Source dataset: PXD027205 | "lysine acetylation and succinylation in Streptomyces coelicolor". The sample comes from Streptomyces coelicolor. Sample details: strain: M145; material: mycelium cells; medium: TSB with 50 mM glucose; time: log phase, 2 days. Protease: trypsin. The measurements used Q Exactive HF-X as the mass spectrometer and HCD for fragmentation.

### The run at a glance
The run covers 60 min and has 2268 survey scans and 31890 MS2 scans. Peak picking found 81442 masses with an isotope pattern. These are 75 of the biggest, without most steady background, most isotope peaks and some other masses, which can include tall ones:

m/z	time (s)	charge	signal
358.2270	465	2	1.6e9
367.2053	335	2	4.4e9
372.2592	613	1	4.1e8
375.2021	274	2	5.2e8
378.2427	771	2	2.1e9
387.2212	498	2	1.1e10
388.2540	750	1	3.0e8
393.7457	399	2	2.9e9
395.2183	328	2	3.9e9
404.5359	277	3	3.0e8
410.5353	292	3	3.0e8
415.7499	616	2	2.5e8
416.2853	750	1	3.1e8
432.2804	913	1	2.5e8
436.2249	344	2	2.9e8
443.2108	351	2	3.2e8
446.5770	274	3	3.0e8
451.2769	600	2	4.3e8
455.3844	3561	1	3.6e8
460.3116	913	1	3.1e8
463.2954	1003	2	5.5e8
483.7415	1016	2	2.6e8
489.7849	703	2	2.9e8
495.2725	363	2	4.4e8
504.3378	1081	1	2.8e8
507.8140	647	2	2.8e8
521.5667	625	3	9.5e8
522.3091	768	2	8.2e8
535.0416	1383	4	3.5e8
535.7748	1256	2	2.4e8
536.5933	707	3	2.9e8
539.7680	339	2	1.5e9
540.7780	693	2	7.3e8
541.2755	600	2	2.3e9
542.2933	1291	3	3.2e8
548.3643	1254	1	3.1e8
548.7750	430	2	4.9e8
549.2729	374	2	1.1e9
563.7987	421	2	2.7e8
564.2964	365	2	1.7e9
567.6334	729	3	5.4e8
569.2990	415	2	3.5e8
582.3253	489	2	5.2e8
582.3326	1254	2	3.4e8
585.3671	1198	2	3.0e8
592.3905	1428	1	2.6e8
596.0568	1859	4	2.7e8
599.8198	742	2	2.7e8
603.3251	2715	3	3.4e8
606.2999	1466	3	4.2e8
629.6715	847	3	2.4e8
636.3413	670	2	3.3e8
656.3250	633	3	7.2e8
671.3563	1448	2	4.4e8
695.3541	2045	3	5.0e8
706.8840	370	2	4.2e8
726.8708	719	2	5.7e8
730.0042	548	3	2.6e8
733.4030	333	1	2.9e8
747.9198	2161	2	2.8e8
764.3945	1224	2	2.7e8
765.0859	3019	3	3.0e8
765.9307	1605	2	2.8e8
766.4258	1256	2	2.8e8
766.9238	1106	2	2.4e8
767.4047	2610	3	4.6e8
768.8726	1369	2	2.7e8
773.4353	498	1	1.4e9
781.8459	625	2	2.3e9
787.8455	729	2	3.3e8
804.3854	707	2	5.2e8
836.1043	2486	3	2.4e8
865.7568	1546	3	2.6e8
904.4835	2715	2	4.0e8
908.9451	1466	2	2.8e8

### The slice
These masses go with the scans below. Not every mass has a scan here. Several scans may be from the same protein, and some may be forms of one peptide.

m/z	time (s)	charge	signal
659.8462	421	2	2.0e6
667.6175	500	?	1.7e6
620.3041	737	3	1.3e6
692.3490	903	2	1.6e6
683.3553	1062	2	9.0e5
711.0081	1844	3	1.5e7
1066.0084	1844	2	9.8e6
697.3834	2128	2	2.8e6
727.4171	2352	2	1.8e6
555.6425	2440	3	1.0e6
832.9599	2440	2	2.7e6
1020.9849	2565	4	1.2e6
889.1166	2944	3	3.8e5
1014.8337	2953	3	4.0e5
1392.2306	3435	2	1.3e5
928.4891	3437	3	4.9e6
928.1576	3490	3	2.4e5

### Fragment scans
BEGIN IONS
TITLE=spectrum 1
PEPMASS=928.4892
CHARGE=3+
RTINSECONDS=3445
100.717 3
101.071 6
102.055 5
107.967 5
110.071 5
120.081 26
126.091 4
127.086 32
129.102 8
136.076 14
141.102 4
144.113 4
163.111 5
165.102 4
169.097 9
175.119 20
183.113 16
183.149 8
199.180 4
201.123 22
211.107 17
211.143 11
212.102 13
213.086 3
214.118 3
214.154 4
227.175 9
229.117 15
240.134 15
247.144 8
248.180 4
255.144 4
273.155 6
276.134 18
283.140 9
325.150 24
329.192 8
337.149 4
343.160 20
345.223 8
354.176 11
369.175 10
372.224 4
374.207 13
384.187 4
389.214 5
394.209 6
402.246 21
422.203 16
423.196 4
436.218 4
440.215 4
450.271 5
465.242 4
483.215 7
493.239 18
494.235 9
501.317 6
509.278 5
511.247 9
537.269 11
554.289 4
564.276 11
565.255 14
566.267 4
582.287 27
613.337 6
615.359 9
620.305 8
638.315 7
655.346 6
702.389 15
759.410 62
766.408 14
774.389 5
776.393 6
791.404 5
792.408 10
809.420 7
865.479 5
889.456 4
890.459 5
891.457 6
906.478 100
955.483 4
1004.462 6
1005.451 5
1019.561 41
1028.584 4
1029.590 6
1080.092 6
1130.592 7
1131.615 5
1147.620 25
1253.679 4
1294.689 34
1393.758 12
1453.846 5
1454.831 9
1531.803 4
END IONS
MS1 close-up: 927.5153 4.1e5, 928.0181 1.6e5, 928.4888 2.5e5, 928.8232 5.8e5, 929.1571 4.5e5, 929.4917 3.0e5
Peptide call: EVNPAAPIYYTK(ac)VFQIFGSNVGGIR selected as M+1 (confident, 99%)
From: BldKB, putative ABC transport system lipoprotein (bldKB, Q93IU2)
Peak identities: 101.071 (Imm-Q), 102.055 (a1), 120.081 (Imm-F), 126.091 (Imm-K(ac)-NH3), 136.076 (Imm-Y), 141.102 (int. PA-CO), 169.097 (int. PA), 175.119 (y1), 183.149 (int. PI-CO), 201.123 (a2), 211.107 (b2-H2O), 211.143 (int. PI), 212.102 (int. NP), 214.118 (int. VN), 229.117 (b2), 240.134 (int. PAA), 247.144 (int. VF), 276.134 (int. FQ), 283.140 (int. NPA), 325.150 (b3-H2O), 343.160 (b3), 345.223 (y3), 354.176 (int. NPAA), 374.207 (int. PIY), 402.246 (y4), 422.203 (b4-H2O), 440.215 (b4), 450.271 (int. PAAPI), 493.239 (b5-H2O), 501.317 (y5), 511.247 (b5), 537.269 (int. PIYY), 554.289 (a6), 564.276 (b6-H2O), 565.255 (b6-NH3), 582.287 (b6), 613.337 (int. PAAPIY), 615.359 (y6), 638.315 (int. PIYYT), 702.389 (y7), 759.410 (y8), 809.420 (b14-H2O^2+), 889.456 (y9-NH3), 890.459 (y9-NH3 isotope), 906.478 (y9), 955.483 (b9), 1019.561 (y10), 1130.592 (y11-NH3), 1147.620 (y11), 1294.689 (y12), 1393.758 (y13)

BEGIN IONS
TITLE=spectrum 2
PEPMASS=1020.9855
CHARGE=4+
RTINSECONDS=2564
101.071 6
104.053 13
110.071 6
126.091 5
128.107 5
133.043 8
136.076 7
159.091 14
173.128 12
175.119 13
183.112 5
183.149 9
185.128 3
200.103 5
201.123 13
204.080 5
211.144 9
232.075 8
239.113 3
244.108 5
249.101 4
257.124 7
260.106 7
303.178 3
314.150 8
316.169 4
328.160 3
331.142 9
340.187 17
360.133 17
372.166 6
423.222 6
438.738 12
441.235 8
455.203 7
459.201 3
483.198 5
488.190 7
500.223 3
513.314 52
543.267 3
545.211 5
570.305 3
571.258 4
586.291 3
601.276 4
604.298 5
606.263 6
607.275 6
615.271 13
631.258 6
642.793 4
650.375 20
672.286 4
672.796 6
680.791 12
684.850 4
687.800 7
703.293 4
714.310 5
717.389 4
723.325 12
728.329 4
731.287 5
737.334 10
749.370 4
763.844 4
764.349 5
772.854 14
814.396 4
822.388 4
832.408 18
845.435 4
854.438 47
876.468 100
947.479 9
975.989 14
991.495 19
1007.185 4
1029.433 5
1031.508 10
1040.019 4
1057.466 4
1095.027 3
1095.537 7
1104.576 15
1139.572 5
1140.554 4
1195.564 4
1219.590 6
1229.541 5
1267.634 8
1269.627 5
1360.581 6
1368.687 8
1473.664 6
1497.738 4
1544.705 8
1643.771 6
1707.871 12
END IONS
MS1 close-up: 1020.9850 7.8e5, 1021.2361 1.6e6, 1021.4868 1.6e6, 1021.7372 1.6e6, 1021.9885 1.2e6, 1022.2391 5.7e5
Peptide call: VTMNC(cam)SGK(ac)HTAMLAVC(cam)AQQGWPLETYLDPEHPLQR (confident, 99%)
From: Asparaginase (SCO4185, Q9K4F5)
Peak identities: 101.071 (Imm-Q), 104.053 (Imm-M), 110.071 (Imm-H), 126.091 (Imm-K(ac)-NH3), 133.043 (Imm-C(cam)), 136.076 (Imm-Y), 159.091 (Imm-W), 173.128 (a2), 175.119 (y1), 183.112 (b2-H2O), 183.149 (int. PL-CO), 185.128 (int. LA), 200.103 (int. AQ), 201.123 (b2), 204.080 (int. C(cam)A-CO), 211.144 (int. PL), 232.075 (int. C(cam)A), 239.113 (int. HT), 244.108 (int. GW), 257.124 (int. QQ), 260.106 (int. VC(cam)), 303.178 (y2), 314.150 (b3-H2O), 316.169 (int. AML), 328.160 (int. AQQ), 331.142 (int. AVC(cam)), 340.187 (int. PLE), 360.133 (int. C(cam)AQ), 372.166 (int. QGW), 423.222 (y10^3+), 438.738 (y7^2+), 441.235 (int. PLET), 459.201 (int. VC(cam)AQ), 488.190 (int. C(cam)AQQ), 500.223 (int. QQGW), 513.314 (y4), 604.298 (int. PLETY), 606.263 (b11-H2O^2+), 615.271 (b11^2+), 650.375 (y5), 672.286 (b12-NH3^2+), 680.791 (b12^2+), 684.850 (y11^2+), 728.329 (b13-H2O^2+), 737.334 (b13^2+), 749.370 (y12^2+), 763.844 (b14-H2O^2+), 764.349 (b14-H2O^2+ isotope), 772.854 (b14^2+), 822.388 (b15^2+), 845.435 (y14-H2O^2+), 854.438 (y14^2+), 876.468 (y7), 947.479 (y15^2+), 975.989 (y16^2+), 991.495 (y8), 1031.508 (y17-NH3^2+), 1040.019 (y17^2+), 1095.537 (y18-NH3^2+), 1104.576 (y9), 1139.572 (y19^2+), 1219.590 (y20^2+), 1229.541 (b11), 1267.634 (y10), 1360.581 (b12), 1368.687 (y11), 1473.664 (b13), 1497.738 (y12), 1544.705 (b14), 1643.771 (b15), 1707.871 (y14)

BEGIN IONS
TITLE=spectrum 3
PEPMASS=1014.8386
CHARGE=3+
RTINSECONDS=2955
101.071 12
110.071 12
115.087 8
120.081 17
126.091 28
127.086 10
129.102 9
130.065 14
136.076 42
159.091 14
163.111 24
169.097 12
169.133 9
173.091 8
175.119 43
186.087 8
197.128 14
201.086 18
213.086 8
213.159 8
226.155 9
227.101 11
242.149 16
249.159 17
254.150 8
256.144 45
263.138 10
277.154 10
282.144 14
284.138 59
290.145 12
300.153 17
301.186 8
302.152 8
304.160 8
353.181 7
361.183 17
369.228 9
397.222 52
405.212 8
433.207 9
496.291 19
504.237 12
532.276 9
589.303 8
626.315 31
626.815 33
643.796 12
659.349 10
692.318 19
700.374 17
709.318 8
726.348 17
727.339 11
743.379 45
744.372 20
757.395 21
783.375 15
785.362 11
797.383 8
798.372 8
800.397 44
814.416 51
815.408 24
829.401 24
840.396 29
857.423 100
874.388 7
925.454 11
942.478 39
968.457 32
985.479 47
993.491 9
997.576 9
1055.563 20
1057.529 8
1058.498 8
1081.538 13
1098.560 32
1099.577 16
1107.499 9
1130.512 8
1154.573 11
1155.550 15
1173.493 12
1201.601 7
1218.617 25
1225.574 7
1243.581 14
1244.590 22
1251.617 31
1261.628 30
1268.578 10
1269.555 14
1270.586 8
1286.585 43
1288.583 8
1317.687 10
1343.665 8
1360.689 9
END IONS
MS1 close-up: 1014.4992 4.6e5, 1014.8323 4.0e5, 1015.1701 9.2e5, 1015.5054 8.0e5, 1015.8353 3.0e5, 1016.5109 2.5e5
Peptide call: K(ac)MLDEYGLDPALLQC(cam)PPDLPLDAEER selected as M+2 (fairly confident, 90%)
From: Asparaginase (SCO4185, Q9K4F5)
Peak identities: 101.071 (Imm-Q), 126.091 (Imm-K(ac)-NH3), 136.076 (Imm-Y), 175.119 (y1), 284.138 (b2-H2O), 300.153 (int. LDA), 302.152 (b2), 304.160 (y2), 397.222 (b3-H2O), 433.207 (y3), 504.237 (y4), 626.315 (y11^2+), 626.815 (y11^2+ isotope), 815.408 (b14^2+), 829.401 (y7), 925.454 (y8-NH3), 942.478 (y8), 1081.538 (y19^2+), 1107.499 (b9), 1154.573 (y10), 1251.617 (y11)

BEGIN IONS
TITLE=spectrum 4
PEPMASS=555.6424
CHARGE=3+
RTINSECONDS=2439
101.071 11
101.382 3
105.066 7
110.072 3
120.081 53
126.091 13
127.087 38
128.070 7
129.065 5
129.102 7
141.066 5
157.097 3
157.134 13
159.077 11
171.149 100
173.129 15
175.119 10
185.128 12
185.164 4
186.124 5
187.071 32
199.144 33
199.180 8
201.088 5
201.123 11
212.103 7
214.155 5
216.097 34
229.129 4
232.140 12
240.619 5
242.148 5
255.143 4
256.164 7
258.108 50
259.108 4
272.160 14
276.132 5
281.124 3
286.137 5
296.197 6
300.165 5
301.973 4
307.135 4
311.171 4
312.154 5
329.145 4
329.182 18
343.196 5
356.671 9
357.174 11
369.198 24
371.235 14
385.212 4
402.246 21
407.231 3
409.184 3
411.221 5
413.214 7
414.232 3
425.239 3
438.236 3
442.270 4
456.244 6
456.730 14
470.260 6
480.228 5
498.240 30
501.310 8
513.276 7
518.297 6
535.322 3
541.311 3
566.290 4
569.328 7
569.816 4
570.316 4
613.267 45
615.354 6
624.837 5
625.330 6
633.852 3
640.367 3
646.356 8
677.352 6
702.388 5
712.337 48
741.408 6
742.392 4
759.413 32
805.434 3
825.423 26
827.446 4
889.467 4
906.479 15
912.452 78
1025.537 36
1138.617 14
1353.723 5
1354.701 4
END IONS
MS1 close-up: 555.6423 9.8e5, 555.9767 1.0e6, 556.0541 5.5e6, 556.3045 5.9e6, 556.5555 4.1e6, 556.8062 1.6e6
Peptide call: TK(ac)VFQIFGSNVGGIR (confident, 99%)
From: BldKB, putative ABC transport system lipoprotein (bldKB, Q93IU2)
Peak identities: 101.071 (Imm-Q), 120.081 (Imm-F), 126.091 (Imm-K(ac)-NH3), 128.070 (b2-NH3^2+), 175.119 (y1), 272.160 (b2), 402.246 (y4), 501.310 (y5), 518.297 (b4), 615.354 (y6), 646.356 (b5), 702.388 (y7), 759.413 (y8), 906.479 (y9)

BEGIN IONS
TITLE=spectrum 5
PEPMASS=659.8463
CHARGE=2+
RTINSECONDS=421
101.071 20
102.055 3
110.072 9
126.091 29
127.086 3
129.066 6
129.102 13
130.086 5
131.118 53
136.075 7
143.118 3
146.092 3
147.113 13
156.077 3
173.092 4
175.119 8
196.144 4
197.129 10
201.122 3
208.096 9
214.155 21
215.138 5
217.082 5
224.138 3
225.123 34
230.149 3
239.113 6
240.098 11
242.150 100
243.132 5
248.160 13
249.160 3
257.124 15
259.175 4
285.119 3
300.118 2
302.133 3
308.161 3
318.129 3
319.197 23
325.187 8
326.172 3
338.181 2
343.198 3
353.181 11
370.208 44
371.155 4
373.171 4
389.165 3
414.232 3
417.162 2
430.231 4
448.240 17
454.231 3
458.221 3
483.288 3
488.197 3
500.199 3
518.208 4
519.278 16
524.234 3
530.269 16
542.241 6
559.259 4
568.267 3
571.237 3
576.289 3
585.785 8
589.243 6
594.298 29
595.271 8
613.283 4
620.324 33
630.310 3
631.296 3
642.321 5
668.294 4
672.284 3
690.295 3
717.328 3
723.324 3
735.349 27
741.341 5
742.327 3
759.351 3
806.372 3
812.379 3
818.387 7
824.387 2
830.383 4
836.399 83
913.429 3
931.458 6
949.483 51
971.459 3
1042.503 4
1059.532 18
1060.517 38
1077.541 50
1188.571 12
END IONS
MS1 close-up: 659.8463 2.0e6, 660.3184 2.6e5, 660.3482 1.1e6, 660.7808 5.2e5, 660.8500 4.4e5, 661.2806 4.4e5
Peptide call: IQQITDTAEATK (confident, 99%)
From: BldKB, putative ABC transport system lipoprotein (bldKB, Q93IU2)
Peak identities: 101.071 (Imm-Q), 102.055 (Imm-E), 129.102 (y1-H2O), 130.086 (y1-NH3), 147.113 (y1), 173.092 (int. TA), 197.129 (int. IT-H2O), 214.155 (a2), 215.138 (int. IT), 217.082 (int. TD), 224.138 (b2-H2O), 225.123 (b2-NH3), 230.149 (y2-H2O), 242.150 (b2), 248.160 (y2), 257.124 (int. QQ), 300.118 (int. TDT-H2O), 302.133 (int. TAE), 318.129 (int. TDT), 319.197 (y3), 325.187 (int. QIT-H2O), 343.198 (int. QIT), 353.181 (b3-NH3), 370.208 (b3), 373.171 (int. TAEA), 389.165 (int. TDTA), 417.162 (int. DTAE), 430.231 (y4-H2O), 448.240 (y4), 458.221 (int. QITD), 483.288 (b4), 519.278 (y5), 530.269 (y10-H2O^2+), 594.298 (y11-H2O^2+), 620.324 (y6), 735.349 (y7), 818.387 (y8-H2O), 836.399 (y8), 949.483 (y9), 1059.532 (y10-H2O), 1060.517 (y10-NH3), 1077.541 (y10), 1188.571 (y11-NH3)

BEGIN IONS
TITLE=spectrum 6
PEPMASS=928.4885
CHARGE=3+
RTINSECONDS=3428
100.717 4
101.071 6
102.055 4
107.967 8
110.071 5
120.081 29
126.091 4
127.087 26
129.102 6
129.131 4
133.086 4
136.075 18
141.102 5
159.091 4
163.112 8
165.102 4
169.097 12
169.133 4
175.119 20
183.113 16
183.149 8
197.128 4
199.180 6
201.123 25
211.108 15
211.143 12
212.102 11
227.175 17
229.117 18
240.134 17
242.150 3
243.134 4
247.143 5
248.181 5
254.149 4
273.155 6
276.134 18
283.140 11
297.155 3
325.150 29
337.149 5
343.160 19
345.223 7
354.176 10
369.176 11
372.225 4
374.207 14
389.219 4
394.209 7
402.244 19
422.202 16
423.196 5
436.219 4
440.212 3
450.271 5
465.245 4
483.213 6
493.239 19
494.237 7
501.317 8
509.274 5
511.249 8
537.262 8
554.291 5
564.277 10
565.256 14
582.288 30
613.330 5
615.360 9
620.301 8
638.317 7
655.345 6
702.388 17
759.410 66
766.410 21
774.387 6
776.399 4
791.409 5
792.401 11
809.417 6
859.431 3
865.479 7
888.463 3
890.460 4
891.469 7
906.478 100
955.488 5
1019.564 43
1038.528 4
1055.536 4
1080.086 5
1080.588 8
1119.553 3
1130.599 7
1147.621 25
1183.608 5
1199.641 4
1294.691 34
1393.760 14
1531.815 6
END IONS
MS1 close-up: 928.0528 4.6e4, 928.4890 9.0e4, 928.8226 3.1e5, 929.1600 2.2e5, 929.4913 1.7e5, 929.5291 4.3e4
Peptide call: EVNPAAPIYYTK(ac)VFQIFGSNVGGIR selected as M+1 (confident, 99%)
From: BldKB, putative ABC transport system lipoprotein (bldKB, Q93IU2)
Peak identities: 101.071 (Imm-Q), 102.055 (a1), 120.081 (Imm-F), 126.091 (Imm-K(ac)-NH3), 136.075 (Imm-Y), 141.102 (int. PA-CO), 169.097 (int. PA), 175.119 (y1), 183.149 (int. PI-CO), 201.123 (a2), 211.108 (b2-H2O), 211.143 (int. PI), 212.102 (int. NP), 229.117 (b2), 240.134 (int. PAA), 242.150 (int. QI), 247.143 (int. VF), 276.134 (int. FQ), 283.140 (int. NPA), 325.150 (b3-H2O), 343.160 (b3), 345.223 (y3), 354.176 (int. NPAA), 374.207 (int. PIY), 389.219 (int. FQI), 402.244 (y4), 422.202 (b4-H2O), 440.212 (b4), 450.271 (int. PAAPI), 493.239 (b5-H2O), 501.317 (y5), 511.249 (b5), 554.291 (a6), 564.277 (b6-H2O), 565.256 (b6-NH3), 582.288 (b6), 613.330 (int. PAAPIY), 615.360 (y6), 638.317 (int. PIYYT), 702.388 (y7), 759.410 (y8), 809.417 (b14-H2O^2+), 888.463 (y9-H2O), 906.478 (y9), 955.488 (b9), 1019.564 (y10), 1130.599 (y11-NH3), 1147.621 (y11), 1294.691 (y12), 1393.760 (y13)

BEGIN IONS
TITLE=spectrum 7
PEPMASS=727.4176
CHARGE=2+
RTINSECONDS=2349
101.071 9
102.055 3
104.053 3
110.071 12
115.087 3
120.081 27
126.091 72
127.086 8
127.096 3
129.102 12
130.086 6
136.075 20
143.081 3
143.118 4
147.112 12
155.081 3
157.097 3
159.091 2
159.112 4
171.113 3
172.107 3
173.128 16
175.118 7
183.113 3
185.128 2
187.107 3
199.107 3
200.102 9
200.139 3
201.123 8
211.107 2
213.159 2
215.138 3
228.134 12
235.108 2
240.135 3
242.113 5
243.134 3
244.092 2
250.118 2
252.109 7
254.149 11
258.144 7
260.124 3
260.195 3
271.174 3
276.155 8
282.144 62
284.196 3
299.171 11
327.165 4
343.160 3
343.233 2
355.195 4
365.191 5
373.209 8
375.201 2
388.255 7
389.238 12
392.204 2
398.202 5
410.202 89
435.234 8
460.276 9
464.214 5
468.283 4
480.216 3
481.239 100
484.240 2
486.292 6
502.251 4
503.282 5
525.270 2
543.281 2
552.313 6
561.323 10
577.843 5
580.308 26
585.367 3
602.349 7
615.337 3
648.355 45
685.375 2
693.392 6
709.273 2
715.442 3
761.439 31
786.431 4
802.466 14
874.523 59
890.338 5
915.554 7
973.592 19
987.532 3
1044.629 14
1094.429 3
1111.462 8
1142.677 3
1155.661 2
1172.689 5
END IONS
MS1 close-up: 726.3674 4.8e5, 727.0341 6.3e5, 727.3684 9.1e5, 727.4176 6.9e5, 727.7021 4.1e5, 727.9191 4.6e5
Peptide call: (pyro)-QK(ac)QAVLISTALEK (confident, 99%)
From: BldKB, putative ABC transport system lipoprotein (bldKB, Q93IU2)
Peak identities: 101.071 (Imm-Q), 102.055 (Imm-E), 126.091 (Imm-K(ac)-NH3), 127.096 (Imm-K(ac)-NH3 isotope), 129.102 (y1-H2O), 130.086 (y1-NH3), 143.118 (Imm-K(ac)), 147.112 (y1), 171.113 (int. AV), 172.107 (int. QA-CO), 173.128 (int. IS-CO), 183.113 (int. IS-H2O), 185.128 (int. AL), 200.102 (int. QA), 201.123 (int. IS), 213.159 (int. VL), 215.138 (int. LE-CO), 242.113 (int. STA-H2O), 243.134 (int. LE), 254.149 (a2), 258.144 (y2-H2O), 260.124 (int. STA), 271.174 (int. K(ac)Q-CO), 276.155 (y2), 282.144 (b2), 284.196 (int. AVL), 299.171 (int. K(ac)Q), 373.209 (int. ISTA), 389.238 (y3), 410.202 (b3), 460.276 (y4), 464.214 (b4-NH3), 481.239 (b4), 552.313 (a5), 561.323 (y5), 577.843 (y11-H2O^2+), 580.308 (b5), 648.355 (y6), 693.392 (b6), 761.439 (y7), 874.523 (y8), 973.592 (y9), 1044.629 (y10), 1155.661 (y11-NH3), 1172.689 (y11)

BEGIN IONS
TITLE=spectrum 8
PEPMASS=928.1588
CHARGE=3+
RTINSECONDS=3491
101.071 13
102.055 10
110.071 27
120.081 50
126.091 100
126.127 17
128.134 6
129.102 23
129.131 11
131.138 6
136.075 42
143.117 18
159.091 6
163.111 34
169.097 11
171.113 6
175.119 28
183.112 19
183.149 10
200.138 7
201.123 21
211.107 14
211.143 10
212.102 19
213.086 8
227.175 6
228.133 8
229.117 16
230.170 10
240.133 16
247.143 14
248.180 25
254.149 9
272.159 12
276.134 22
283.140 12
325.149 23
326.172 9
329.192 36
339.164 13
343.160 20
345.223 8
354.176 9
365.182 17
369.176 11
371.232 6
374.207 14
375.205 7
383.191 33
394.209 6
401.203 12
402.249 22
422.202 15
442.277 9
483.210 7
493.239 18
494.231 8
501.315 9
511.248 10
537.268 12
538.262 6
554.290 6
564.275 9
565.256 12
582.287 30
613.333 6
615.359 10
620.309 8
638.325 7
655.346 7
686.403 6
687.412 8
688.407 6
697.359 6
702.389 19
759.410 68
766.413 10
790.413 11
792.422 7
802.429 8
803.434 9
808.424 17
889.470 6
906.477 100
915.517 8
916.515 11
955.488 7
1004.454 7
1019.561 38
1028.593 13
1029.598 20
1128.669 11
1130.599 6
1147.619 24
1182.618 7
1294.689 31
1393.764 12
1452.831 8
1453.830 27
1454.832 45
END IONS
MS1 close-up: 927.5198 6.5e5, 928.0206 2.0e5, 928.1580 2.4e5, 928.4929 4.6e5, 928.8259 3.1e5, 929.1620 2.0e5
Relative to scan 4, this peptide measures about 1117.55 Da heavier. Recurring here: that scan's y1, y4, y5, y6, y7, y8 and y9.
Peptide call: EVNPAAPIYYTK(ac)VFQIFGSNVGGIR (confident, 99%)
From: BldKB, putative ABC transport system lipoprotein (bldKB, Q93IU2)
Peak identities: 101.071 (Imm-Q), 102.055 (a1), 120.081 (Imm-F), 126.091 (Imm-K(ac)-NH3), 136.075 (Imm-Y), 143.117 (Imm-K(ac)), 169.097 (int. PA), 171.113 (int. GI), 175.119 (y1), 183.149 (int. PI-CO), 201.123 (a2), 211.107 (b2-H2O), 211.143 (int. PI), 212.102 (int. NP), 228.133 (int. GGI), 229.117 (b2), 240.133 (int. PAA), 247.143 (int. VF), 254.149 (int. TK(ac)-H2O), 272.159 (int. TK(ac)), 276.134 (int. FQ), 283.140 (int. NPA), 325.149 (b3-H2O), 343.160 (b3), 345.223 (y3), 354.176 (int. NPAA), 374.207 (int. PIY), 375.205 (int. VFQ), 402.249 (y4), 422.202 (b4-H2O), 493.239 (b5-H2O), 501.315 (y5), 511.248 (b5), 537.268 (int. PIYY), 554.290 (a6), 564.275 (b6-H2O), 565.256 (b6-NH3), 582.287 (b6), 613.333 (int. PAAPIY), 615.359 (y6), 702.389 (y7), 759.410 (y8), 792.422 (b8), 808.424 (int. PIYYTK(ac)), 906.477 (y9), 955.488 (b9), 1019.561 (y10), 1130.599 (y11-NH3), 1147.619 (y11), 1294.689 (y12), 1393.764 (y13)

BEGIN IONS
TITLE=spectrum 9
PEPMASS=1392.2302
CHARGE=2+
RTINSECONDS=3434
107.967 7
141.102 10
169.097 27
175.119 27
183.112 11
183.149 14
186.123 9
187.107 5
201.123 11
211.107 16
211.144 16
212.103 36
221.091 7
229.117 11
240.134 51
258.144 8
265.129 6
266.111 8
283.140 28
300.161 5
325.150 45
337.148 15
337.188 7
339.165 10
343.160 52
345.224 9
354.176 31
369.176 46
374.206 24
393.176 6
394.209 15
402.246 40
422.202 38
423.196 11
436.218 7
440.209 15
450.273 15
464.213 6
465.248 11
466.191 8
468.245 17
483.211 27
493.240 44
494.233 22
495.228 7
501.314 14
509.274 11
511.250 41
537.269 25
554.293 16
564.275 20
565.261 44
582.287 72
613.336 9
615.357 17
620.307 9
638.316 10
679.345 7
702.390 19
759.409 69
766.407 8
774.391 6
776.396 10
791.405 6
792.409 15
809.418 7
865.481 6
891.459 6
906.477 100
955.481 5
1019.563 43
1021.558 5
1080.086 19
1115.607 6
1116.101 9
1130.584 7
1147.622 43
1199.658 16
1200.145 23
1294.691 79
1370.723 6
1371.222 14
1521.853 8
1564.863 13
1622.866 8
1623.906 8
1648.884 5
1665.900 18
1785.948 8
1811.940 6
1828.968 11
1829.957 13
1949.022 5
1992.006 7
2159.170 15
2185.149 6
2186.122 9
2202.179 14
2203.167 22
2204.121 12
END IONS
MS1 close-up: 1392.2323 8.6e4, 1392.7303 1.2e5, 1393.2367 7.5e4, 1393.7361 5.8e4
Compared with scan 8, this peptide measures about 0.99 Da heavier. Shared peaks include that scan's y5, y6, y7, y8, y9, y10, y11 and y12.
Peptide call: EVNPAAPIYYTK(carb)VFQIFGSNVGGIR (fairly confident, 90%)
From: BldKB, putative ABC transport system lipoprotein (bldKB, Q93IU2)
Peak identities: 141.102 (int. PA-CO), 169.097 (int. PA), 175.119 (y1), 183.149 (int. PI-CO), 201.123 (a2), 211.107 (b2-H2O), 211.144 (int. PI), 212.103 (int. NP), 229.117 (b2), 240.134 (int. PAA), 283.140 (int. NPA), 325.150 (b3-H2O), 337.188 (int. PAAP), 343.160 (b3), 345.224 (y3), 354.176 (int. NPAA), 374.206 (int. PIY), 402.246 (y4), 422.202 (b4-H2O), 436.218 (int. YTK(carb)), 440.209 (b4), 450.273 (int. PAAPI), 493.240 (b5-H2O), 501.314 (y5), 511.250 (b5), 537.269 (int. PIYY), 554.293 (a6), 564.275 (b6-H2O), 565.261 (b6-NH3), 582.287 (b6), 613.336 (int. PAAPIY), 615.357 (y6), 638.316 (int. PIYYT), 679.345 (b7), 702.390 (y7), 759.409 (y8), 809.418 (int. PIYYTK(carb)), 906.477 (y9), 955.481 (b9), 1019.563 (y10), 1130.584 (y11-NH3), 1147.622 (y11), 1294.691 (y12), 1564.863 (y14), 1648.884 (y15-NH3), 1665.900 (y15), 1811.940 (y16-NH3), 1828.968 (y16), 1829.957 (y16 isotope), 2185.149 (y19-NH3), 2202.179 (y19), 2203.167 (y19 isotope)

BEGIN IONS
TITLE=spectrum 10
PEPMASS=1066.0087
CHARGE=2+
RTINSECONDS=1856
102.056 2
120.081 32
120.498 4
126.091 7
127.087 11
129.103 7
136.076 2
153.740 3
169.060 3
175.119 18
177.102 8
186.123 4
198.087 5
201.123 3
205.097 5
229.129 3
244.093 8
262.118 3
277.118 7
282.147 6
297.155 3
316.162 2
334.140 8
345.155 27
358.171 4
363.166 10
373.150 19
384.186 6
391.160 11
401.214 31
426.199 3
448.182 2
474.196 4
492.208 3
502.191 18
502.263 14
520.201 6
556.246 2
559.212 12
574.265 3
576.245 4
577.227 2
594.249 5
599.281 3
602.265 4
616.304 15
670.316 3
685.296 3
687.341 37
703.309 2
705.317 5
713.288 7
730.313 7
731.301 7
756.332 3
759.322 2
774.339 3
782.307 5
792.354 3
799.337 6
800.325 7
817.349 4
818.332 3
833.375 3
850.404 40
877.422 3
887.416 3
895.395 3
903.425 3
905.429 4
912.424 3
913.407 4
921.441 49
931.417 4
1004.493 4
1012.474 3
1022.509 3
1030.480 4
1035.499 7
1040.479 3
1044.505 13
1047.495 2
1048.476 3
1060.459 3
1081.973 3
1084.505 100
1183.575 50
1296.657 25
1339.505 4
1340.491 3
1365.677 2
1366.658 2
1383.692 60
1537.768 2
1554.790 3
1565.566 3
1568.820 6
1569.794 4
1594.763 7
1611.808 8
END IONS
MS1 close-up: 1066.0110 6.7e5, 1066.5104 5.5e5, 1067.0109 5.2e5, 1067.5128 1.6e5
Peptide call: EGGFEGK(carb)SLVYAYANTPER (fairly confident, 90%)
From: BldKB, putative ABC transport system lipoprotein (bldKB, Q93IU2)
Peak identities: 102.056 (a1), 120.081 (Imm-F), 136.076 (Imm-Y), 169.060 (b2-H2O), 175.119 (y1), 177.102 (int. GF-CO), 201.123 (int. SL), 205.097 (int. GF), 229.129 (int. GK(carb)), 244.093 (b3), 262.118 (int. GGF), 277.118 (int. FE), 316.162 (int. GK(carb)S), 334.140 (int. GFE), 358.171 (int. EGK(carb)), 363.166 (a4), 373.150 (b4-H2O), 384.186 (y3-NH3), 391.160 (b4), 401.214 (y3), 492.208 (a5), 502.191 (b5-H2O), 502.263 (y4), 520.201 (b5), 559.212 (b6-H2O), 577.227 (b6), 599.281 (y5-NH3), 616.304 (y5), 670.316 (y6-NH3), 687.341 (y6), 730.313 (b7-H2O), 731.301 (b7-NH3), 817.349 (b8-H2O), 818.332 (b8-NH3), 833.375 (y7-NH3), 850.404 (y7), 903.425 (y8-H2O), 905.429 (b17-H2O^2+), 921.441 (y8), 931.417 (b9-NH3), 1030.480 (b10-NH3), 1084.505 (y9), 1183.575 (y10), 1296.657 (y11), 1365.677 (y12-H2O), 1366.658 (y12-NH3), 1383.692 (y12), 1537.768 (y13-NH3), 1554.790 (y13), 1611.808 (y14)

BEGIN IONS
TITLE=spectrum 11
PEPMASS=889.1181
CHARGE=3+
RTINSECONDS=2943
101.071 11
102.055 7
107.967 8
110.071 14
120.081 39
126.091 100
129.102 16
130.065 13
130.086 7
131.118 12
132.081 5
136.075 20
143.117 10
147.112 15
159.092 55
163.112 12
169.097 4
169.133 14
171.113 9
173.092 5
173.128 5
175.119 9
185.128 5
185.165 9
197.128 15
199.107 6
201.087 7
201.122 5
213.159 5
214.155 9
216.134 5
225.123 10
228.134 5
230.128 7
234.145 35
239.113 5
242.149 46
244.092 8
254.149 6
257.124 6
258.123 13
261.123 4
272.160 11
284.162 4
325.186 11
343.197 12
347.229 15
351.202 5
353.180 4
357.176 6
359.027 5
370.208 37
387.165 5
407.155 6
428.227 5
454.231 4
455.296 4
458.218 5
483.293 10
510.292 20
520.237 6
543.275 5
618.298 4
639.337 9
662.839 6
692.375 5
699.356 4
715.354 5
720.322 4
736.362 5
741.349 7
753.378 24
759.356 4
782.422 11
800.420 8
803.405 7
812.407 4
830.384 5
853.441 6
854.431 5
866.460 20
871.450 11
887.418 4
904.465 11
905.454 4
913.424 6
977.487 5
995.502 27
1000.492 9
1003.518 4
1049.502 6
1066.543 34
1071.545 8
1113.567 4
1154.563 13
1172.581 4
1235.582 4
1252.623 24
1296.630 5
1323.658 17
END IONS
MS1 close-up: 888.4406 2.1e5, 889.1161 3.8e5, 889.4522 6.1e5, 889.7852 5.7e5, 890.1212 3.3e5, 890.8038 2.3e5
Compared with scan 5, the neutral mass is about 1346.65 Da heavier. Shared peaks include that scan's b2, b3, b4 and y1.
Peptide call: IQQITDTAEATK(ac)AWAELNEYISK (confident, 99%)
From: BldKB, putative ABC transport system lipoprotein (bldKB, Q93IU2)
Peak identities: 101.071 (Imm-Q), 102.055 (Imm-E), 126.091 (Imm-K(ac)-NH3), 129.102 (y1-H2O), 130.086 (y1-NH3), 136.075 (Imm-Y), 143.117 (Imm-K(ac)), 147.112 (y1), 159.092 (Imm-W), 173.092 (int. TA), 173.128 (int. IS-CO), 201.087 (int. AE), 201.122 (int. IS), 214.155 (a2), 216.134 (y2-H2O), 225.123 (b2-NH3), 228.134 (int. LN), 230.128 (int. AW-CO), 234.145 (y2), 242.149 (b2), 244.092 (int. NE), 254.149 (int. TK(ac)-H2O), 257.124 (int. QQ), 258.123 (int. AW), 272.160 (int. TK(ac)), 325.186 (int. QIT-H2O), 343.197 (int. QIT), 347.229 (y3), 353.180 (b3-NH3), 357.176 (int. ELN), 370.208 (b3), 387.165 (int. WAE), 407.155 (int. NEY), 428.227 (int. K(ac)AW), 455.296 (a4), 483.293 (b4), 510.292 (y4), 520.237 (int. LNEY), 618.298 (y10-NH3^2+), 639.337 (y5), 662.839 (b12-H2O^2+), 753.378 (y6), 800.420 (b7), 853.441 (b8-H2O), 854.431 (b8-NH3), 866.460 (y7), 871.450 (b8), 977.487 (y8-H2O), 995.502 (y8), 1000.492 (b9), 1049.502 (y9-NH3), 1066.543 (y9), 1071.545 (b10), 1154.563 (b11-H2O), 1172.581 (b11), 1235.582 (y10-NH3), 1252.623 (y10), 1323.658 (y11)

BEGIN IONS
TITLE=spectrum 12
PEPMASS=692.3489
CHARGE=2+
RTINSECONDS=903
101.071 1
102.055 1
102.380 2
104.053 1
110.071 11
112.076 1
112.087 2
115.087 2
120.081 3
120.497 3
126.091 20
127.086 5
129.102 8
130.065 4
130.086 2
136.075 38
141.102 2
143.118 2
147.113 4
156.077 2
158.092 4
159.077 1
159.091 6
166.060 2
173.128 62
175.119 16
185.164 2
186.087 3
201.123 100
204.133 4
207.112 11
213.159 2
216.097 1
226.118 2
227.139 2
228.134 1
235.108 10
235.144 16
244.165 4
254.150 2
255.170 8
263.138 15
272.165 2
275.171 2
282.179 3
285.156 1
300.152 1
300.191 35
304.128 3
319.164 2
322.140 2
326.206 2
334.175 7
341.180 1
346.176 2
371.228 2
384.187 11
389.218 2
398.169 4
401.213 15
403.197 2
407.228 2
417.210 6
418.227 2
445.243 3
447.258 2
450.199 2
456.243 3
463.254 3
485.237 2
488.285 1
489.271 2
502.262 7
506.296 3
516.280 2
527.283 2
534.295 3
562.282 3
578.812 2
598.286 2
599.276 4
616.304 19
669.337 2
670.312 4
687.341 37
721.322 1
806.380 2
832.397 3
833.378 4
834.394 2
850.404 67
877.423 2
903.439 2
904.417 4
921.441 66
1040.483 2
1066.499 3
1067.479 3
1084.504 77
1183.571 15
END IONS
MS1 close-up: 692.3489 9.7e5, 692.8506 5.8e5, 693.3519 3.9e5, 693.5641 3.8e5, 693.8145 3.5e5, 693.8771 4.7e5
Compared with scan 10, the neutral mass is about 747.32 Da lighter. Shared peaks include that scan's y3, y4, y5, y6, y7, y8, y9 and y10.
Peptide call: SLVYAYANTPER (confident, 99%)
From: BldKB, putative ABC transport system lipoprotein (bldKB, Q93IU2)
Peak identities: 102.055 (Imm-E), 112.087 (Imm-R-NH3), 136.075 (Imm-Y), 158.092 (y1-NH3), 173.128 (a2), 175.119 (y1), 185.164 (int. LV-CO), 186.087 (int. AN), 201.123 (b2), 207.112 (int. YA-CO), 213.159 (int. LV), 216.097 (int. NT), 235.108 (int. YA), 235.144 (int. VY-CO), 263.138 (int. VY), 282.179 (b3-H2O), 300.191 (b3), 334.175 (int. VYA), 384.187 (y3-NH3), 398.169 (int. YAY), 401.213 (y3), 445.243 (b4-H2O), 447.258 (int. LVYA), 450.199 (int. YANT), 463.254 (b4), 485.237 (y4-NH3), 502.262 (y4), 506.296 (a5), 516.280 (b5-H2O), 534.295 (b5), 599.276 (y5-NH3), 616.304 (y5), 670.312 (y6-NH3), 687.341 (y6), 832.397 (y7-H2O), 833.378 (y7-NH3), 850.404 (y7), 903.439 (y8-H2O), 904.417 (y8-NH3), 921.441 (y8), 1066.499 (y9-H2O), 1067.479 (y9-NH3), 1084.504 (y9), 1183.571 (y10)

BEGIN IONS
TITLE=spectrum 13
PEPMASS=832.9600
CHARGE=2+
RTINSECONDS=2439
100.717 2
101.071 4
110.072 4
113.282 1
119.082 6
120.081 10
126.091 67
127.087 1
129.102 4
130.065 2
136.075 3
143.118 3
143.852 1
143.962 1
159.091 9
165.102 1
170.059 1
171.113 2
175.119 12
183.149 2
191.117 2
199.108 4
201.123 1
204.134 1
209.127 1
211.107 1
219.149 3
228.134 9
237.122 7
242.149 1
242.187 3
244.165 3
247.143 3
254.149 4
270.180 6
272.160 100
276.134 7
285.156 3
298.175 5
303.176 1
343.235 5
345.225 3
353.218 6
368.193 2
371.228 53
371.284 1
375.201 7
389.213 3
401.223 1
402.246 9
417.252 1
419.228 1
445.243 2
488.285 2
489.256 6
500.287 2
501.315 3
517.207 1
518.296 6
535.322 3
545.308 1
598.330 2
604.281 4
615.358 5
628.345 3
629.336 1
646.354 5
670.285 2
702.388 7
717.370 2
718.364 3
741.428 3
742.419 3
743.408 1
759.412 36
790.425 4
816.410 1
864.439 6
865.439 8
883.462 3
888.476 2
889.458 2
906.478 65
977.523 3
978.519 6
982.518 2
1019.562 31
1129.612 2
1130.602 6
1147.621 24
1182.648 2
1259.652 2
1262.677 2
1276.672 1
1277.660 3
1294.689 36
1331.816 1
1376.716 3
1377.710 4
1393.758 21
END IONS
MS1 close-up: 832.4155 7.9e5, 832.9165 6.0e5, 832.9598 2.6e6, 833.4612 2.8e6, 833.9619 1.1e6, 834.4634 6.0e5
The same neutral mass as scan 4, in a different charge state and at about the same time. Shared peaks include scan 4's b5, y1, y4, y5, y6, y7, y8 and y9.
Peptide call: TK(ac)VFQIFGSNVGGIR (confident, 99%)
From: BldKB, putative ABC transport system lipoprotein (bldKB, Q93IU2)
Peak identities: 101.071 (Imm-Q), 120.081 (Imm-F), 126.091 (Imm-K(ac)-NH3), 143.118 (Imm-K(ac)), 171.113 (int. GI), 175.119 (y1), 219.149 (int. VF-CO), 228.134 (int. GGI), 242.149 (int. QI), 242.187 (int. K(ac)V-CO), 244.165 (a2), 247.143 (int. VF), 254.149 (b2-H2O), 270.180 (int. K(ac)V), 272.160 (b2), 276.134 (int. FQ), 343.235 (a3), 345.225 (y3), 353.218 (b3-H2O), 371.228 (b3), 375.201 (int. VFQ), 402.246 (y4), 417.252 (int. K(ac)VF), 445.243 (b7-NH3^2+), 488.285 (int. VFQI), 500.287 (b4-H2O), 501.315 (y5), 518.296 (b4), 545.308 (int. K(ac)VFQ), 598.330 (y6-NH3), 615.358 (y6), 628.345 (b5-H2O), 646.354 (b5), 702.388 (y7), 741.428 (b6-H2O), 742.419 (b6-NH3), 759.412 (y8), 888.476 (y9-H2O), 889.458 (y9-NH3), 906.478 (y9), 1019.562 (y10), 1129.612 (y11-H2O), 1130.602 (y11-NH3), 1147.621 (y11), 1276.672 (y12-H2O), 1277.660 (y12-NH3), 1294.689 (y12), 1377.710 (b13), 1393.758 (y13)

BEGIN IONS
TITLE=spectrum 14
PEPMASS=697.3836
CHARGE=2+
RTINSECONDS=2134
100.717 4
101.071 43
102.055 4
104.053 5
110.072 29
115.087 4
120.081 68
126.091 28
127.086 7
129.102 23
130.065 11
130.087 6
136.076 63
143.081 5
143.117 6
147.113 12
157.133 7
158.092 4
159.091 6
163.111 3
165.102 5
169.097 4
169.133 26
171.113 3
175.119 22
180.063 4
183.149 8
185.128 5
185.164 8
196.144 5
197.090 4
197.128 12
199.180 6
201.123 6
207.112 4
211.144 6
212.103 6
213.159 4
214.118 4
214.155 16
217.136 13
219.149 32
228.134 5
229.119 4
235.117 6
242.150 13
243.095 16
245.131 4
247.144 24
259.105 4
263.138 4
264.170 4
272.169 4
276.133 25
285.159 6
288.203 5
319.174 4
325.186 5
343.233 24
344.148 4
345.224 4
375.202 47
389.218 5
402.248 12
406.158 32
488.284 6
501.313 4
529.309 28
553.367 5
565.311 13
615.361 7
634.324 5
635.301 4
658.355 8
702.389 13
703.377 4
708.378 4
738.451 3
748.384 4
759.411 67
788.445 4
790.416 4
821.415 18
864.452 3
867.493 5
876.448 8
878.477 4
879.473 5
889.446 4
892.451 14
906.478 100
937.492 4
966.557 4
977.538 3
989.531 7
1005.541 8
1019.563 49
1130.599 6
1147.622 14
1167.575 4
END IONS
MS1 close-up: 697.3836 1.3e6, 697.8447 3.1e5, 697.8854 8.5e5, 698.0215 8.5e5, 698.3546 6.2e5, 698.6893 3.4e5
Against scan 4, the neutral mass is about 271.15 Da lighter. Shared peaks include that scan's y1, y4, y5, y6, y7, y8 and y9. Moved by the same mass: that scan's b4 to 247.144 (b2 here), b5 to 375.202 (b3 here).
Peptide call: VFQIFGSNVGGIR (confident, 99%)
From: BldKB, putative ABC transport system lipoprotein (bldKB, Q93IU2)
Peak identities: 101.071 (Imm-Q), 120.081 (Imm-F), 143.117 (int. GI-CO), 158.092 (y1-NH3), 171.113 (int. GI), 175.119 (y1), 214.118 (int. NV), 214.155 (int. QI-CO), 219.149 (a2), 228.134 (int. GGI), 242.150 (int. QI), 247.144 (b2), 259.105 (int. GSN), 276.133 (int. FQ), 288.203 (y2), 345.224 (y3), 375.202 (b3), 389.218 (int. FQI), 402.248 (y4), 488.284 (b4), 501.313 (y5), 565.311 (y11-H2O^2+), 615.361 (y6), 702.389 (y7), 759.411 (y8), 889.446 (y9-NH3), 906.478 (y9), 1019.563 (y10), 1130.599 (y11-NH3), 1147.622 (y11)

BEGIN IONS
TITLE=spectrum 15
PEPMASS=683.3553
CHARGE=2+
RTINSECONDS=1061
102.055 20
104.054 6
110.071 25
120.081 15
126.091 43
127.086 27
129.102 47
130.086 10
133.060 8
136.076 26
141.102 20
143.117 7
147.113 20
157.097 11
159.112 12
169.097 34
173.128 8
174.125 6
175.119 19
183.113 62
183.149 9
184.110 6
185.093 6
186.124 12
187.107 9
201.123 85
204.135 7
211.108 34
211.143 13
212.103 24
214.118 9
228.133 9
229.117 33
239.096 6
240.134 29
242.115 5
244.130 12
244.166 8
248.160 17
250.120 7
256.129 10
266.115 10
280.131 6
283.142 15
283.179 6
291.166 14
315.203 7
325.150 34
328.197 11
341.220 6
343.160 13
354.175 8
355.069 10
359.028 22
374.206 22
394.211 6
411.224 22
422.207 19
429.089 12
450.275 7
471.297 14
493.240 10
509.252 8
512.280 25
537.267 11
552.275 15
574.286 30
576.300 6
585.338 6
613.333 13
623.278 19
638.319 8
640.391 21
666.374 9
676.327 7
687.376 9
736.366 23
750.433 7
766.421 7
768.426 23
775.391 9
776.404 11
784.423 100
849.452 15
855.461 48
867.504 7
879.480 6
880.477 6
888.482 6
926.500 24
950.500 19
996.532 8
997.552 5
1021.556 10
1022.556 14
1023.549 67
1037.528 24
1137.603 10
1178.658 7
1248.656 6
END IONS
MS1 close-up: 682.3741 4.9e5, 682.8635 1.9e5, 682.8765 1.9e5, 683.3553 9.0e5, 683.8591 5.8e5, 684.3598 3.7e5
Relative to scan 9, this peptide measures about 1417.75 Da lighter. The peaks in common include scan 9's b2 and b3. Moved by the same mass: scan 9's y14 to 147.113 (y1 here), y16 to 411.224 (y3 here), y19 to 784.423 (y6 here).
Peptide call: EVNPAAPIYYTK (confident, 99%)
From: BldKB, putative ABC transport system lipoprotein (bldKB, Q93IU2)
Peak identities: 102.055 (a1), 129.102 (y1-H2O), 130.086 (y1-NH3), 136.076 (Imm-Y), 147.113 (y1), 201.123 (a2), 211.108 (b2-H2O), 229.117 (b2), 240.134 (int. PAA), 248.160 (y2), 283.142 (int. NPA), 325.150 (b3-H2O), 343.160 (b3), 354.175 (int. NPAA), 374.206 (int. PIY), 411.224 (y3), 422.207 (b4-H2O), 450.275 (int. PAAPI), 493.240 (b5-H2O), 512.280 (y9^2+), 537.267 (int. PIYY), 574.286 (y4), 613.333 (int. PAAPIY), 638.319 (int. PIYYT), 687.376 (y5), 766.421 (y6-H2O), 775.391 (b8-NH3), 784.423 (y6), 855.461 (y7), 926.500 (y8), 1023.549 (y9), 1137.603 (y10)

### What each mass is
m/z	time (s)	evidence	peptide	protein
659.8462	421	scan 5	IQQITDTAEATK	bldKB
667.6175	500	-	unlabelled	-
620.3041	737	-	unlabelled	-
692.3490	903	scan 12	SLVYAYANTPER	bldKB
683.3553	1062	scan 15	EVNPAAPIYYTK	bldKB
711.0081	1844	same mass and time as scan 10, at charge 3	EGGFEGK(carb)SLVYAYANTPER	bldKB
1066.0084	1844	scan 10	EGGFEGK(carb)SLVYAYANTPER	bldKB
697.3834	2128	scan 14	VFQIFGSNVGGIR	bldKB
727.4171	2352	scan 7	(pyro)-QK(ac)QAVLISTALEK	bldKB
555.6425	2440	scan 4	TK(ac)VFQIFGSNVGGIR	bldKB
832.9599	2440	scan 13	TK(ac)VFQIFGSNVGGIR	bldKB
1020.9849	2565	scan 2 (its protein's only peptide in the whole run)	VTMNC(cam)SGK(ac)HTAMLAVC(cam)AQQGWPLETYLDPEHPLQR	Asparaginase (Q9K4F5) (rests on one peptide)
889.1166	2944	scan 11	IQQITDTAEATK(ac)AWAELNEYISK	bldKB
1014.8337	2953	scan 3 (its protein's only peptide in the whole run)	K(ac)MLDEYGLDPALLQC(cam)PPDLPLDAEER selected as M+2	Asparaginase (Q9K4F5) (rests on one peptide)
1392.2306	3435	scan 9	EVNPAAPIYYTK(carb)VFQIFGSNVGGIR	bldKB
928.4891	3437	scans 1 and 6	EVNPAAPIYYTK(ac)VFQIFGSNVGGIR selected as M+1	bldKB
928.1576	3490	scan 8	EVNPAAPIYYTK(ac)VFQIFGSNVGGIR	bldKB

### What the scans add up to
- Scans 1, 4, 5, 6, 7, 8, 9, 10, 11, 12, 13, 14 and 15: 9 peptides of BldKB, putative ABC transport system lipoprotein (bldKB, Q93IU2). These scans cover residues 430-461 and 536-583 of its 600 residues.
- Scans 2 and 3: 2 peptides of Asparaginase (SCO4185, Q9K4F5). These scans cover residues 111-136 and 149-183 of its 336 residues.